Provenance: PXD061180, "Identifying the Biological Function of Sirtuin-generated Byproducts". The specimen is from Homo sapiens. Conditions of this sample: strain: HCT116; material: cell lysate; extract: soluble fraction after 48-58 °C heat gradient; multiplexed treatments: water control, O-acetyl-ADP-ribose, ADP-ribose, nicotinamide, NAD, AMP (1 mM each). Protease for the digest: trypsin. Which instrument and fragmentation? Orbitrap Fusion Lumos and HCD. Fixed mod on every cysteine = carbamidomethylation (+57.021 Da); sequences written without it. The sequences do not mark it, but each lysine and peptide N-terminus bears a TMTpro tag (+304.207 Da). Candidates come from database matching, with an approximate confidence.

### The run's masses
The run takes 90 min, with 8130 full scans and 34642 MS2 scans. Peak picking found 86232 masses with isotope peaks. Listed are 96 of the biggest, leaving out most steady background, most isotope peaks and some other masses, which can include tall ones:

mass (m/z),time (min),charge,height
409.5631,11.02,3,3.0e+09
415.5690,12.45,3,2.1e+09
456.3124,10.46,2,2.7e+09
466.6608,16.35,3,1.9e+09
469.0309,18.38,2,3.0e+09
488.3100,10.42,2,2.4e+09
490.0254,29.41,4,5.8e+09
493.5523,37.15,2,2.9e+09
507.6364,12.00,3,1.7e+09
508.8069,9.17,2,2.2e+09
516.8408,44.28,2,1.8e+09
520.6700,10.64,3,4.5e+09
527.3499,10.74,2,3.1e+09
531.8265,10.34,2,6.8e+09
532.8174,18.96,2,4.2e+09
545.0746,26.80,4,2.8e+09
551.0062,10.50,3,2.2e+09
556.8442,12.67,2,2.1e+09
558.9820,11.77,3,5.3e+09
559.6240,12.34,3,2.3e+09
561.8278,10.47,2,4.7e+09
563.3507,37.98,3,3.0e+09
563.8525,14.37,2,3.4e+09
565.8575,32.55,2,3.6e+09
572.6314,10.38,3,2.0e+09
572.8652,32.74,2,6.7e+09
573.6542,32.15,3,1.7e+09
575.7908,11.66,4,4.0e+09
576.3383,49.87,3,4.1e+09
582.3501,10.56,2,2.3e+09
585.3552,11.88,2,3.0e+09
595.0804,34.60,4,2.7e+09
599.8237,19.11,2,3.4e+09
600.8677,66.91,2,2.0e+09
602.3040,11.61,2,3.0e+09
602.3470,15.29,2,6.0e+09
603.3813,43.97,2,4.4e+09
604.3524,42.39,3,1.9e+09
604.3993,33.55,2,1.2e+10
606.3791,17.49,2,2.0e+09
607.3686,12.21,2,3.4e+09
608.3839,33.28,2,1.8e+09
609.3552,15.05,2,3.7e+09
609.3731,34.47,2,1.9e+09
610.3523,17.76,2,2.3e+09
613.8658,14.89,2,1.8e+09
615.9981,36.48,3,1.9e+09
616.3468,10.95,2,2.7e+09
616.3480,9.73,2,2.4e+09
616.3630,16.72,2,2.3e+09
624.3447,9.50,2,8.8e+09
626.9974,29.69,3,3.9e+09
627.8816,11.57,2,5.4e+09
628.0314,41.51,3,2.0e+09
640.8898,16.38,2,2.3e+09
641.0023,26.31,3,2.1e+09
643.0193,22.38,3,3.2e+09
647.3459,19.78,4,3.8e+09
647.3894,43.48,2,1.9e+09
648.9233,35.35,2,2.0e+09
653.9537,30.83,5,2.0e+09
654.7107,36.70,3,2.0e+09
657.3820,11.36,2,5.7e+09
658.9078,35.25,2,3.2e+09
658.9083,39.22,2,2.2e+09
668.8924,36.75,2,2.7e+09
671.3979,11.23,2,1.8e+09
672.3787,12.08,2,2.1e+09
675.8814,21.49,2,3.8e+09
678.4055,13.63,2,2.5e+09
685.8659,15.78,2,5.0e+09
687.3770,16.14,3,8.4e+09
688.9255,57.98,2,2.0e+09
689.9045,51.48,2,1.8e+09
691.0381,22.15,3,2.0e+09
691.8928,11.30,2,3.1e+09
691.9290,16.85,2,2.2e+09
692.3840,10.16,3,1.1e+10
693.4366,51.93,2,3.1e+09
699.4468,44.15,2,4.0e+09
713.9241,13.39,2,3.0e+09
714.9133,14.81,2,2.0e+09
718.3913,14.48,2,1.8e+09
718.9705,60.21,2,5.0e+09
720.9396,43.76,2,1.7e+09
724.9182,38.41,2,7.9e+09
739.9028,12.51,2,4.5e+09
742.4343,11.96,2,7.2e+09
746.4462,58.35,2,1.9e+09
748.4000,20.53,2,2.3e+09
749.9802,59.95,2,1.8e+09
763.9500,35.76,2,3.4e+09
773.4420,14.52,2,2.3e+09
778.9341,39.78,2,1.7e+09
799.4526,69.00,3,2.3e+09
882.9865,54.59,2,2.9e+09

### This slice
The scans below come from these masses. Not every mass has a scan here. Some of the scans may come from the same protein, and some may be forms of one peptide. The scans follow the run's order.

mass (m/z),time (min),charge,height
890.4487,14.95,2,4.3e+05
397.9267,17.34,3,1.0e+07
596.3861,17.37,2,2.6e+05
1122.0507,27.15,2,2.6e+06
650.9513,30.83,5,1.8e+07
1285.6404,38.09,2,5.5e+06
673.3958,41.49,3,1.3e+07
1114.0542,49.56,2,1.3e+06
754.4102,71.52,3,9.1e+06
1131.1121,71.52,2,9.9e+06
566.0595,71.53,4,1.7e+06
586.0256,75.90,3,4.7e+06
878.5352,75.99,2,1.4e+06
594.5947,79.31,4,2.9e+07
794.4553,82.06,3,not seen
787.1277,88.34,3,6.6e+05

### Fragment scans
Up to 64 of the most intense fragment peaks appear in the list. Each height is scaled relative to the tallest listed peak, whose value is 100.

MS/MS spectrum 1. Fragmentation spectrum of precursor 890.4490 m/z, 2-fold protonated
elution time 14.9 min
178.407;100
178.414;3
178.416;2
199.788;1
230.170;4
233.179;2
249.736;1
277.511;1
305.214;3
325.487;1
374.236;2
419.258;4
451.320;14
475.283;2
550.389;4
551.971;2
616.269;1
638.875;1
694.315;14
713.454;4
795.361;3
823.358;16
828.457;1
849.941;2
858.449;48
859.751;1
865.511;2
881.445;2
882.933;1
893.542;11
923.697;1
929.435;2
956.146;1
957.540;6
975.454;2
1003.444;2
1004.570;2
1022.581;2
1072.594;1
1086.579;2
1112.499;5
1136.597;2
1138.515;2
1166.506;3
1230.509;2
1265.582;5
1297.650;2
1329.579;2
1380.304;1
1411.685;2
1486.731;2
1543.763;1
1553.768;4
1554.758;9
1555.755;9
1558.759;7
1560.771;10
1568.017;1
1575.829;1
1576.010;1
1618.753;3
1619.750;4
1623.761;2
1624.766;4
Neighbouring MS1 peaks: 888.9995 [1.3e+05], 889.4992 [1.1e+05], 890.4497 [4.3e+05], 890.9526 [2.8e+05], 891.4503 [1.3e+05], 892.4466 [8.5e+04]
Sequence: NCDEPM[Oxidation]YVK
Chance of being right: 98%
From: Small ribosomal subunit protein eS12 (RPS12, P25398)
Annotated peaks:
* 858.449 = prec-CH4SO++
* 823.358 = b4+
* 451.320 = y1+
* 694.315 = b3+
* 893.542 = y5-CH4SO+
* 957.540 = y5+
* 1265.582 = b8-CH4SO+
* 550.389 = y2+
* 713.454 = y3+
* 419.258 = b1+
* 305.214 = intact tag
* 1166.506 = b7-CH4SO+
* 795.361 = a4+
* 1022.581 = y6-CH4SO+
* 1003.444 = b6-CH4SO+
* 1329.579 = b8+
* 881.445 = prec-H2O++
* 1230.509 = b7+
* 1086.579 = y6+
* 1297.650 = y8-CH4SO+

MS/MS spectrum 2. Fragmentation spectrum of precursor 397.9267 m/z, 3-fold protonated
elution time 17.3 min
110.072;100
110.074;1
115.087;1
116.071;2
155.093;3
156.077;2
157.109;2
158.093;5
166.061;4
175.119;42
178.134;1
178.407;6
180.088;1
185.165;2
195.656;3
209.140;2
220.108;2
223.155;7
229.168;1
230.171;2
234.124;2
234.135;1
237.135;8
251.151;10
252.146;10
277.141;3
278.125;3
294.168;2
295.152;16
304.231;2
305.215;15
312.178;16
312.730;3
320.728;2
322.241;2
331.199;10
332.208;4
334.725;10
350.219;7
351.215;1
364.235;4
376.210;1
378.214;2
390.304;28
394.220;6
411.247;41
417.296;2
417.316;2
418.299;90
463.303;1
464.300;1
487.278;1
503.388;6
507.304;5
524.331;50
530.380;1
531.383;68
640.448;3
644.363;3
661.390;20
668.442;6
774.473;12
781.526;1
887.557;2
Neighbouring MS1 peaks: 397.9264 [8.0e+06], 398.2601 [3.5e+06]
Sequence: IIHLVHR
Chance of being right: 99%
From: Diphosphomevalonate decarboxylase (MVD, P53602)
Annotated peaks:
* 110.072 = Imm-H
* 418.299 = b1+
* 531.383 = b2+
* 524.331 = y4+
* 175.119 = y1+
* 411.247 = y3+
* 390.304 = a1+
* 661.390 = y5+
* 295.152 = y2-NH3+
* 312.178 = y2+
* 305.215 = intact tag
* 774.473 = y6+
* 334.725 = b3++
* 331.199 = y5++
* 251.151 = IH internal
* 237.135 = VH internal
* 350.219 = HLV internal
* 223.155 = IH-CO internal
* 394.220 = y3-NH3+
* 503.388 = a2+
* 668.442 = b3+
* 507.304 = y4-NH3+
* 158.093 = y1-NH3+
* 364.235 = IHL internal
* 640.448 = a3+
* 644.363 = y5-NH3+
* 294.168 = y2-H2O+
* 209.140 = VH-CO internal
* 157.109 = y1-H2O+
* 781.526 = b4+
* 487.278 = HLVH internal
* 463.303 = IHLV internal

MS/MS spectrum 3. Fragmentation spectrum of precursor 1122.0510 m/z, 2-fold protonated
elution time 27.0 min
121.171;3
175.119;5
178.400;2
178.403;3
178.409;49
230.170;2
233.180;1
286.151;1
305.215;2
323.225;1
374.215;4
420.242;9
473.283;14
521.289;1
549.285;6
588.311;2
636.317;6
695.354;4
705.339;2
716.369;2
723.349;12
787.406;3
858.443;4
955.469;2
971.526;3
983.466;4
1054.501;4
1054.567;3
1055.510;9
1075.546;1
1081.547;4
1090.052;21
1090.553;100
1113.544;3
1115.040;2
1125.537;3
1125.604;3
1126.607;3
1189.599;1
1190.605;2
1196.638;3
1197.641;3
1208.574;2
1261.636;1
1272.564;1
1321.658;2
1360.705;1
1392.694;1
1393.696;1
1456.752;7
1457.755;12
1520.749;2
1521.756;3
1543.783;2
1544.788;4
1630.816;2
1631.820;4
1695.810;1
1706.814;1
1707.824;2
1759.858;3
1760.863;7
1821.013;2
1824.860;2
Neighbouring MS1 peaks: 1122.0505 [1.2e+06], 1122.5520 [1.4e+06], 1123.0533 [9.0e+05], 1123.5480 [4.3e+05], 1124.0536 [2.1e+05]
Sequence: DESSPYAAM[Oxidation]LAAQDVAQR
Chance of being right: 99%
From: Small ribosomal subunit protein uS11 (RPS14, P62263)
Annotated peaks:
* 1090.052 = prec-CH4SO++
* 473.283 = y4+
* 1457.755 = y14-CH4SO+ isotope
* 723.349 = b4+
* 420.242 = b1+
* 1456.752 = y14-CH4SO+
* 636.317 = b3+
* 549.285 = b2+
* 175.119 = y1+
* 1631.820 = y16-CH4SO+ isotope
* 1054.501 = b7+
* 983.466 = b6+
* 858.443 = y8+
* 1544.788 = y15-CH4SO+ isotope
* 695.354 = a4+
* 374.215 = y3+
* 787.406 = y7+
* 1125.537 = b8+
* 1113.544 = prec-NH3++
* 1197.641 = y12-CH4SO+ isotope
* 1759.858 = y17-CH4SO+
* 971.526 = y9+
* 1521.756 = y14+ isotope
* 1196.638 = y12-CH4SO+
* 1054.567 = y10-CH4SO+
* 1126.607 = y11-CH4SO+ isotope
* 1125.604 = y11-CH4SO+
* 1630.816 = y16-CH4SO+
* 705.339 = b4-H2O+
* 588.311 = y5+
* 1543.783 = y15-CH4SO+
* 955.469 = a6+
* 716.369 = y6+
* 305.215 = intact tag
* 1208.574 = b9-CH4SO+
* 1520.749 = y14+
* 1707.824 = b14-CH4SO+ isotope
* 1321.658 = b10-CH4SO+
* 1190.605 = y11+ isotope
* 521.289 = a2+
* 1272.564 = b9+
* 1706.814 = b14-CH4SO+
* 1393.696 = b11-CH4SO+ isotope
* 286.151 = y2-NH3+
* 1392.694 = b11-CH4SO+
* 1189.599 = y11+

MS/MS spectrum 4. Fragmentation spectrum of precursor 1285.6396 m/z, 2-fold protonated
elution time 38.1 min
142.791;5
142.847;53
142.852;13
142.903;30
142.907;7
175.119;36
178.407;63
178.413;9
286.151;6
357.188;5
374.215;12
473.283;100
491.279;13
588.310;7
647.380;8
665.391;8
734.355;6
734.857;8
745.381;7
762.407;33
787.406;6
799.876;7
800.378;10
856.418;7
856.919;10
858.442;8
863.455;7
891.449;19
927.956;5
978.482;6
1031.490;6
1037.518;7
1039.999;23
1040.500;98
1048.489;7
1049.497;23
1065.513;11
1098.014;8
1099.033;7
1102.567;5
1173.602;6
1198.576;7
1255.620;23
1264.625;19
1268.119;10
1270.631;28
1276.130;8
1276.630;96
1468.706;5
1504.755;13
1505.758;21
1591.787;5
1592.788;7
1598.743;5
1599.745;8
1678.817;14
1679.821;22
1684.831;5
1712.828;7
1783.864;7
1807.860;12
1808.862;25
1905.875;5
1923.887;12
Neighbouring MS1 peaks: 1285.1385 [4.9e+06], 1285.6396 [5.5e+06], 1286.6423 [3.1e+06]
Sequence: ADRDESSPYAAMLAAQDVAQR isolated at M+1
Chance of being right: 99%
From: Small ribosomal subunit protein uS11 (RPS14, P62263)
Annotated peaks:
* 473.283 = y4+
* 1040.500 = y19++ isotope
* 1276.630 = prec-NH3++
* 175.119 = y1+
* 762.407 = b4+
* 1808.862 = y17+ isotope
* 1049.497 = b7-NH3+ isotope
* 1039.999 = y19++
* 1679.821 = y16+ isotope
* 1505.758 = y14+ isotope
* 891.449 = b5+
* 1678.817 = y16+
* 1504.755 = y14+
* 491.279 = b2+
* 1807.860 = y17+
* 374.215 = y3+
* 1065.513 = b7+
* 800.378 = b12++ isotope
* 856.919 = b13++ isotope
* 647.380 = b3+
* 734.857 = b11++ isotope
* 858.442 = y8+
* 1276.130 = prec-H2O++
* 1599.745 = b12+ isotope
* 588.310 = y5+
* 745.381 = b4-NH3+
* 1037.518 = a7+
* 863.455 = a5+
* 856.418 = b13++
* 1592.788 = y15+ isotope
* 799.876 = b12++
* 1048.489 = b7-NH3+
* 787.406 = y7+
* 1031.490 = y19-NH3++
* 286.151 = y2-NH3+
* 734.355 = b11++
* 1173.602 = y11+
* 978.482 = b6+
* 357.188 = y3-NH3+
* 1102.567 = y10+
* 1905.875 = y18-NH3+
* 1598.743 = b12+
* 1591.787 = y15+

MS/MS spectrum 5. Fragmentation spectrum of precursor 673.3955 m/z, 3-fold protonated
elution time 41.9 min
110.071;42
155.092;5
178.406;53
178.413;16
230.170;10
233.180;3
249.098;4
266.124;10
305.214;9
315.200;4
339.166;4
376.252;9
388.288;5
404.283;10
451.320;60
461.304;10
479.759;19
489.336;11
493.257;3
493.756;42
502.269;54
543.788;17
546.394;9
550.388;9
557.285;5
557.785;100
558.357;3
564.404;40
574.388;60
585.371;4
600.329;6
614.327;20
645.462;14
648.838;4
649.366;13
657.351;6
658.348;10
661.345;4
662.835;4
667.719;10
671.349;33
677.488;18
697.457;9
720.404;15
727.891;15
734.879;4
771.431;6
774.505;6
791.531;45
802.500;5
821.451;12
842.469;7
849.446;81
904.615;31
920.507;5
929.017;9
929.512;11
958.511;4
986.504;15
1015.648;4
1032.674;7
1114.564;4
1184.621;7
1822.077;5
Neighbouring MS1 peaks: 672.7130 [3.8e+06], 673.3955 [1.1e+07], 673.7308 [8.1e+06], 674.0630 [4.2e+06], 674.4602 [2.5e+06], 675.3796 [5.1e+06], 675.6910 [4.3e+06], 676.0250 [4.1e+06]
Sequence: ALCAEHQINLIK
Chance of being right: 99%
From: Small ribosomal subunit protein eS12 (RPS12, P25398)
Annotated peaks:
* 557.785 = b7++
* 849.446 = b5+
* 451.320 = y1+
* 791.531 = y4+
* 493.756 = b6++
* 110.071 = Imm-H
* 564.404 = y2+
* 671.349 = b9++
* 904.615 = y5+
* 614.327 = b8++
* 677.488 = y3+
* 720.404 = b4+
* 727.891 = b10++
* 986.504 = b6+
* 649.366 = b3+
* 821.451 = a5+
* 489.336 = b2+
* 667.719 = prec-NH3+++
* 266.124 = HQ internal
* 376.252 = b1+
* 546.394 = y2-H2O+
* 305.214 = intact tag
* 1032.674 = y6+
* 774.505 = y4-NH3+
* 1015.648 = y6-NH3+
* 585.371 = y7++
* 662.835 = b9-NH3++
* 958.511 = a6+
* 1114.564 = b7+

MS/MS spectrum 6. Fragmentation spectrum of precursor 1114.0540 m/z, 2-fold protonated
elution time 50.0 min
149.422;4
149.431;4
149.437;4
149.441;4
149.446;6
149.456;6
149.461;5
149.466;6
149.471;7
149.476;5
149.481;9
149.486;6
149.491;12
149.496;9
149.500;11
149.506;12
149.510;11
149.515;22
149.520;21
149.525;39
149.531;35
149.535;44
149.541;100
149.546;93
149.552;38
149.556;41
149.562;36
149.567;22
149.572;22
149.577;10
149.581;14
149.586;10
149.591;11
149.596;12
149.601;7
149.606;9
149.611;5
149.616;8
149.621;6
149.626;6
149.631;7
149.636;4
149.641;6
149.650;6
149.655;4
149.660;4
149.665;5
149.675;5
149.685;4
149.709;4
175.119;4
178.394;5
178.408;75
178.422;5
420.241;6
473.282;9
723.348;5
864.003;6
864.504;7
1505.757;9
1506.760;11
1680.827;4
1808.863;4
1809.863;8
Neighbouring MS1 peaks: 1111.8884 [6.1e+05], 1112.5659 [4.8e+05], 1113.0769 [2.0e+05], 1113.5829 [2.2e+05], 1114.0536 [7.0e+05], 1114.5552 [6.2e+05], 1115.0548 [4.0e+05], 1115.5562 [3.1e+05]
Compared with scan 3, the neutral mass is about 15.99 Da lighter. The peaks in common include scan 3's b1+, b4+, y1+ and y4+.
Sequence: DESSPYAAMLAAQDVAQR
Chance of being right: 60%
From: Small ribosomal subunit protein uS11 (RPS14, P62263), if the peptide is right
Annotated peaks:
* 473.282 = y4+
* 420.241 = b1+
* 723.348 = b4+
* 175.119 = y1+

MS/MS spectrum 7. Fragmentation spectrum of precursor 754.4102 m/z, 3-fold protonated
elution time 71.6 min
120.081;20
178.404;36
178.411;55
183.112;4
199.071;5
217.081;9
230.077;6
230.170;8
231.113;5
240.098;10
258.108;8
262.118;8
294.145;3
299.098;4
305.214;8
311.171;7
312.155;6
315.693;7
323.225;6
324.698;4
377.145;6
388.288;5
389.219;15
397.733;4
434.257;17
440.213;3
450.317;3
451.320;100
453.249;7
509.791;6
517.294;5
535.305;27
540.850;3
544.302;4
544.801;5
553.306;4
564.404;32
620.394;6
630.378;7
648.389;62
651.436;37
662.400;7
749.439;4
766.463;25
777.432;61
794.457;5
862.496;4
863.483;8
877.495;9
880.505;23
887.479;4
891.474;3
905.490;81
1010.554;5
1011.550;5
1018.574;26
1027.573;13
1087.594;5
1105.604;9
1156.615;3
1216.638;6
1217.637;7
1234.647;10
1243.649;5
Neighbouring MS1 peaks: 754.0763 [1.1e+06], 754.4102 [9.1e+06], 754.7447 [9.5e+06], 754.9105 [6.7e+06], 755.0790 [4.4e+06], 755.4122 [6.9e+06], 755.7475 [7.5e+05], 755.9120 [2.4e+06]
Sequence: ETLEQLSEFNDSLK
Chance of being right: 99%
From: Protein LZIC (LZIC, Q8WZA0)
Annotated peaks:
* 451.320 = y1+
* 905.490 = b5+
* 648.389 = b3+
* 777.432 = b4+
* 651.436 = y3+
* 564.404 = y2+
* 535.305 = b2+
* 1018.574 = b6+
* 766.463 = y4+
* 880.505 = y5+
* 120.081 = Imm-F
* 434.257 = b1+
* 1027.573 = y6+
* 1234.647 = b8+
* 240.098 = EQ-H2O internal
* 1105.604 = b7+
* 217.081 = SE internal
* 877.495 = a5+
* 258.108 = EQ internal
* 863.483 = y5-NH3+
* 262.118 = FN internal
* 305.214 = intact tag
* 1217.637 = b8-H2O+ isotope
* 630.378 = b3-H2O+
* 377.145 = FND internal
* 1216.638 = b8-H2O+
* 230.077 = ND internal
* 620.394 = a3+
* 199.071 = SE-H2O internal
* 1087.594 = b7-H2O+
* 517.294 = b2-H2O+
* 1011.550 = y6-NH3+ isotope
* 1010.554 = y6-NH3+
* 1243.649 = y8+
* 887.479 = b5-H2O+
* 862.496 = y5-H2O+
* 749.439 = y4-NH3+
* 1156.615 = y7+

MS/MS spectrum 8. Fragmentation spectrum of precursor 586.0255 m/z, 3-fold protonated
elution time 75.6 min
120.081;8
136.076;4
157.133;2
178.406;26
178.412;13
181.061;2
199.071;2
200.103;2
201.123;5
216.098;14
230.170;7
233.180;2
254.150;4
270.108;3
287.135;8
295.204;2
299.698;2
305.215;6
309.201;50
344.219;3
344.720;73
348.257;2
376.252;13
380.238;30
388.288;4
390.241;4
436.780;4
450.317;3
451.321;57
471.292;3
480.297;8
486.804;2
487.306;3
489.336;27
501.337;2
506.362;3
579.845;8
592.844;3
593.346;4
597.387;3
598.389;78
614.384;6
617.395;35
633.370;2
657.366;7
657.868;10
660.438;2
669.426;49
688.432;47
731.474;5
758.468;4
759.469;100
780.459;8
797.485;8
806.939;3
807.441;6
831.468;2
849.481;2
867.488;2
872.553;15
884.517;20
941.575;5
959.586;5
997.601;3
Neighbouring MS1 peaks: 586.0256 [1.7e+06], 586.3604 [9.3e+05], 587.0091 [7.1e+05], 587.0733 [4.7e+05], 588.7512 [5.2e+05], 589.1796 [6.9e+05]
Sequence: AIQAAISQAFK
Chance of being right: 99%
From: Protein LZIC (LZIC, Q8WZA0)
Annotated peaks:
* 759.469 = b5+
* 598.389 = y2+
* 451.321 = y1+
* 669.426 = y3+
* 688.432 = b4+
* 617.395 = b3+
* 489.336 = b2+
* 884.517 = y5+
* 872.553 = b6+
* 216.098 = SQ internal
* 376.252 = b1+
* 780.459 = y4-NH3+
* 287.135 = SQA internal
* 120.081 = Imm-F
* 797.485 = y4+
* 305.215 = intact tag
* 731.474 = a5+
* 201.123 = IS internal
* 959.586 = b7+
* 941.575 = b7-H2O+
* 997.601 = y6+
* 200.103 = QA internal
* 299.698 = y2++
* 660.438 = a4+
* 348.257 = a1+
* 867.488 = y5-NH3+

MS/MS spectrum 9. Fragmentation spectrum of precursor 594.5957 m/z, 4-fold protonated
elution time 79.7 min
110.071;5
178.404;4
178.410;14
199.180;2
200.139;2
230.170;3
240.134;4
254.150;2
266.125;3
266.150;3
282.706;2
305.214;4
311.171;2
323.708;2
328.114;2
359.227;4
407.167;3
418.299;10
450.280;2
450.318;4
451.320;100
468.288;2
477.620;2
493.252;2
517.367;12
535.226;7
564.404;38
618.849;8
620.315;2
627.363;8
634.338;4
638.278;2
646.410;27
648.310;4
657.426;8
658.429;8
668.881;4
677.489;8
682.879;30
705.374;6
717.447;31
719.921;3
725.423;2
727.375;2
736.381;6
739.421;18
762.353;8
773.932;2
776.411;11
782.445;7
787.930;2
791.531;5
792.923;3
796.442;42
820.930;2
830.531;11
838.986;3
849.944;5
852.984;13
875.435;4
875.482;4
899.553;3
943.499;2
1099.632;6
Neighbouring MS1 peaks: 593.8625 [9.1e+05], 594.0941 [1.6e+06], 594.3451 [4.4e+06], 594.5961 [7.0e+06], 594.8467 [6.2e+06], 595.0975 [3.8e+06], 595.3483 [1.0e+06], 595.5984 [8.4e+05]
Against scan 5, this peptide measures about 357.19 Da heavier. Recurring here: that scan's y1+, y2+, y3+ and y4+. Moved by the same mass, divided by the ion's charge: that scan's b7++ to 736.381 (b10++ here), b8++ to 792.923 (b11++ here), b9++ to 849.944 (b12++ here).
Sequence: LVEALCAEH[Oxidation]QINLIK
Chance of being right: 70%
From: Small ribosomal subunit protein eS12 (RPS12, P25398), if the peptide is right
Annotated peaks:
* 451.320 = y1+
* 564.404 = y2+
* 717.447 = b4+
* 646.410 = b3+
* 517.367 = b2+
* 830.531 = b5+
* 418.299 = b1+
* 677.489 = y3+
* 736.381 = b10++
* 849.944 = b12++
* 791.531 = y4+
* 110.071 = Imm-H
* 305.214 = intact tag
* 792.923 = b11++
* 282.706 = y2++
* 727.375 = b10-H2O++

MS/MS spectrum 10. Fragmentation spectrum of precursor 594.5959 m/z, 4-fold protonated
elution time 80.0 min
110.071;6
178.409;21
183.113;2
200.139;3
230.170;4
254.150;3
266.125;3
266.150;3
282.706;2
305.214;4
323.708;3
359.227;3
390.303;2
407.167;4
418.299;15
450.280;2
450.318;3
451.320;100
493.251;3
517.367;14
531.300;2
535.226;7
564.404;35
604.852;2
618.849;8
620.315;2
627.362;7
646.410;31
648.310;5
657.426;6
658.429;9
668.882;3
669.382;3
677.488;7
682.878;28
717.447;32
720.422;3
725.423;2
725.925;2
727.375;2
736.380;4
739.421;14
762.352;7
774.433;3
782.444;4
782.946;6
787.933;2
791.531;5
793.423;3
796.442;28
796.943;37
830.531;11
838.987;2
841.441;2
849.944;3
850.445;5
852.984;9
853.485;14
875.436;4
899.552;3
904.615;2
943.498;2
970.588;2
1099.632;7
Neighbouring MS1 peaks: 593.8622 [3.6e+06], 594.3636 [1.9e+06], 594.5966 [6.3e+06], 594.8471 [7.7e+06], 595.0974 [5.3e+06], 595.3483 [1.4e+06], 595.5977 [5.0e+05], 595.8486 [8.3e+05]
Against scan 5, the neutral mass is about 357.19 Da heavier. Shared peaks include that scan's y1+, y2+, y3+, y4+ and y5+. Shifted by that mass, divided by the ion's charge: that scan's b7++ to 736.380 (b10++ here), b9++ to 849.944 (b12++ here).
Sequence: LVEALCAEH[Oxidation]QINLIK
Chance of being right: 70%
From: Small ribosomal subunit protein eS12 (RPS12, P25398), if the peptide is right
Annotated peaks:
* 451.320 = y1+
* 564.404 = y2+
* 717.447 = b4+
* 646.410 = b3+
* 418.299 = b1+
* 517.367 = b2+
* 830.531 = b5+
* 677.488 = y3+
* 110.071 = Imm-H
* 850.445 = b12++ isotope
* 791.531 = y4+
* 736.380 = b10++
* 305.214 = intact tag
* 849.944 = b12++
* 727.375 = b10-H2O++
* 904.615 = y5+
* 282.706 = y2++
* 390.303 = a1+

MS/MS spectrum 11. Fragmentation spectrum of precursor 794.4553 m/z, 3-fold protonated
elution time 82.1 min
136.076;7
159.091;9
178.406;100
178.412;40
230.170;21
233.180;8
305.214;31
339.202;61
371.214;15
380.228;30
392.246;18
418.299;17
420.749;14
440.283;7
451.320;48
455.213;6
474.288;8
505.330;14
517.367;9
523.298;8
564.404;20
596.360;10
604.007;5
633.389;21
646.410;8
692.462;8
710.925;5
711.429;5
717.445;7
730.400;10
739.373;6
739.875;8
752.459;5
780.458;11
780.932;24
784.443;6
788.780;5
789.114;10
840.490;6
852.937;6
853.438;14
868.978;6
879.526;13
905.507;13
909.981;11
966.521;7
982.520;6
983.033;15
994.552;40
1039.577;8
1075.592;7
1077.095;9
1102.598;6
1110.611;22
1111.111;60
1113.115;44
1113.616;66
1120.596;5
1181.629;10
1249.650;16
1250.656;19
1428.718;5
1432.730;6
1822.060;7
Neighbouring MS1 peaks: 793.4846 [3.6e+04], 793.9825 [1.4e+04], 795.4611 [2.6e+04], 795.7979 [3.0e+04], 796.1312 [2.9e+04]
Sequence: LVEALCAEHQINLIK with a sodium ion in place of a proton (+21.982 Da) (unlocalised)
Chance of being right: 40%
From: Small ribosomal subunit protein eS12 (RPS12, P25398), if the peptide is right
Annotated peaks:
* 451.320 = y1+
* 305.214 = intact tag
* 564.404 = y2+
* 418.299 = b1+
* 789.114 = prec-NH3+++ isotope
* 517.367 = b2+
* 646.410 = b3+
* 739.875 = b10++ isotope
* 717.445 = b4+
* 852.937 = b12++
* 739.373 = b10++
* 788.780 = prec-NH3+++

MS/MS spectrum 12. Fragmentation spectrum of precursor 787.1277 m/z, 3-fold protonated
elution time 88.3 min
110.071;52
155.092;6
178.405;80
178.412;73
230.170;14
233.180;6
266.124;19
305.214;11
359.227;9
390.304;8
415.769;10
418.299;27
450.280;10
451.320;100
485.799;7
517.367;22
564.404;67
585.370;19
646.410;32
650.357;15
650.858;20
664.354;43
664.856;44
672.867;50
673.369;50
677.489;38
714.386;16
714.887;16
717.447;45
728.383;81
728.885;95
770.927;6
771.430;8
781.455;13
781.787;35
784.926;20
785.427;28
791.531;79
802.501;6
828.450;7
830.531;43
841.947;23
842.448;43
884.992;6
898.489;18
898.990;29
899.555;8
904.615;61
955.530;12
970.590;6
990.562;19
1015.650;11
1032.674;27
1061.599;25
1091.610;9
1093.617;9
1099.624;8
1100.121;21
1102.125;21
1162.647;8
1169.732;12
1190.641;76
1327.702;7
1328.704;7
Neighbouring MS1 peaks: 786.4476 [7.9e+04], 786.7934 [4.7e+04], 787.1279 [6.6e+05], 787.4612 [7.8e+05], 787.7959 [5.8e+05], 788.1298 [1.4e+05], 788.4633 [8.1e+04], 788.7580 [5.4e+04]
Against scan 5, this peptide measures about 341.20 Da heavier. Shared peaks include that scan's y1+, y2+, y3+, y4+, y5+, y6+ and y7++. Shifted by that mass: that scan's b1+ to 717.447 (b4+ here), b2+ to 830.531 (b5+ here), b3+ to 990.562 (b6+ here), b4+ to 1061.599 (b7+ here), b5+ to 1190.641 (b8+ here).
Sequence: LVEALCAEHQINLIK
Chance of being right: 99%
From: Small ribosomal subunit protein eS12 (RPS12, P25398)
Annotated peaks:
* 451.320 = y1+
* 728.885 = b10++ isotope
* 728.383 = b10++
* 791.531 = y4+
* 1190.641 = b8+
* 564.404 = y2+
* 904.615 = y5+
* 110.071 = Imm-H
* 717.447 = b4+
* 664.856 = b9++ isotope
* 664.354 = b9++
* 842.448 = b12++ isotope
* 830.531 = b5+
* 677.489 = y3+
* 781.787 = prec-NH3+++ isotope
* 646.410 = b3+
* 898.990 = b13++ isotope
* 785.427 = b11++ isotope
* 418.299 = b1+
* 1032.674 = y6+
* 1061.599 = b7+
* 841.947 = b12++
* 517.367 = b2+
* 784.926 = b11++
* 990.562 = b6+
* 266.124 = HQ internal
* 585.370 = y7++
* 898.489 = b13++
* 781.455 = prec-NH3+++
* 1169.732 = y7+
* 305.214 = intact tag
* 1015.650 = y6-NH3+
* 390.304 = a1+
* 1162.647 = a8+
* 1328.704 = b9+ isotope
* 1327.702 = b9+

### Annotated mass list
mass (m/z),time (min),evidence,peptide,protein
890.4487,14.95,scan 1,NCDEPM[Oxidation]YVK,RPS12
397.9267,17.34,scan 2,IIHLVHR,MVD
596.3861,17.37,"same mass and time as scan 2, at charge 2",IIHLVHR,MVD
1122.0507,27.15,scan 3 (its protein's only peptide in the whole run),DESSPYAAM[Oxidation]LAAQDVAQR,RPS14 (rests on one peptide)
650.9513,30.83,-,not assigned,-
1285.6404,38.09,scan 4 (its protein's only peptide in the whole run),ADRDESSPYAAMLAAQDVAQR isolated at M+1,RPS14 (rests on one peptide)
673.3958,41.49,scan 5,ALCAEHQINLIK,RPS12
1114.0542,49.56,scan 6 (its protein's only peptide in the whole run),DESSPYAAMLAAQDVAQR (uncertain),"RPS14, if the peptide is right (rests on one peptide)"
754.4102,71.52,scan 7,ETLEQLSEFNDSLK,LZIC
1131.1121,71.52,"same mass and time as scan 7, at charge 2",ETLEQLSEFNDSLK,LZIC
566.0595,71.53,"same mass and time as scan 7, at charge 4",ETLEQLSEFNDSLK,LZIC
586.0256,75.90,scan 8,AIQAAISQAFK,LZIC
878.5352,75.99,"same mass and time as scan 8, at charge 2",AIQAAISQAFK,LZIC
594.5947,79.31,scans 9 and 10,LVEALCAEH[Oxidation]QINLIK (uncertain),"RPS12, if the peptide is right"
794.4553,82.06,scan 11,"LVEALCAEHQINLIK and a sodium ion in place of a proton (+21.982 Da), position not fixed by the fragments (only a guess)","RPS12, if the peptide is right"
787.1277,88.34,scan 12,LVEALCAEHQINLIK,RPS12

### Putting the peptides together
- Scans 1, 5 and 12: 3 peptides of Small ribosomal subunit protein eS12 (RPS12, P25398). These scans cover residues 55-78 of its 132 residues. Scans 9, 10 and 11 may belong here too.
- Scans 3 and 4: 2 peptides of Small ribosomal subunit protein uS11 (RPS14, P62263). These scans cover residues 64-84 of its 151 residues. Scan 6 may belong here too.
- Scans 7 and 8: 2 peptides of Protein LZIC (LZIC, Q8WZA0). These scans cover residues 48-61 and 80-90 of its 190 residues.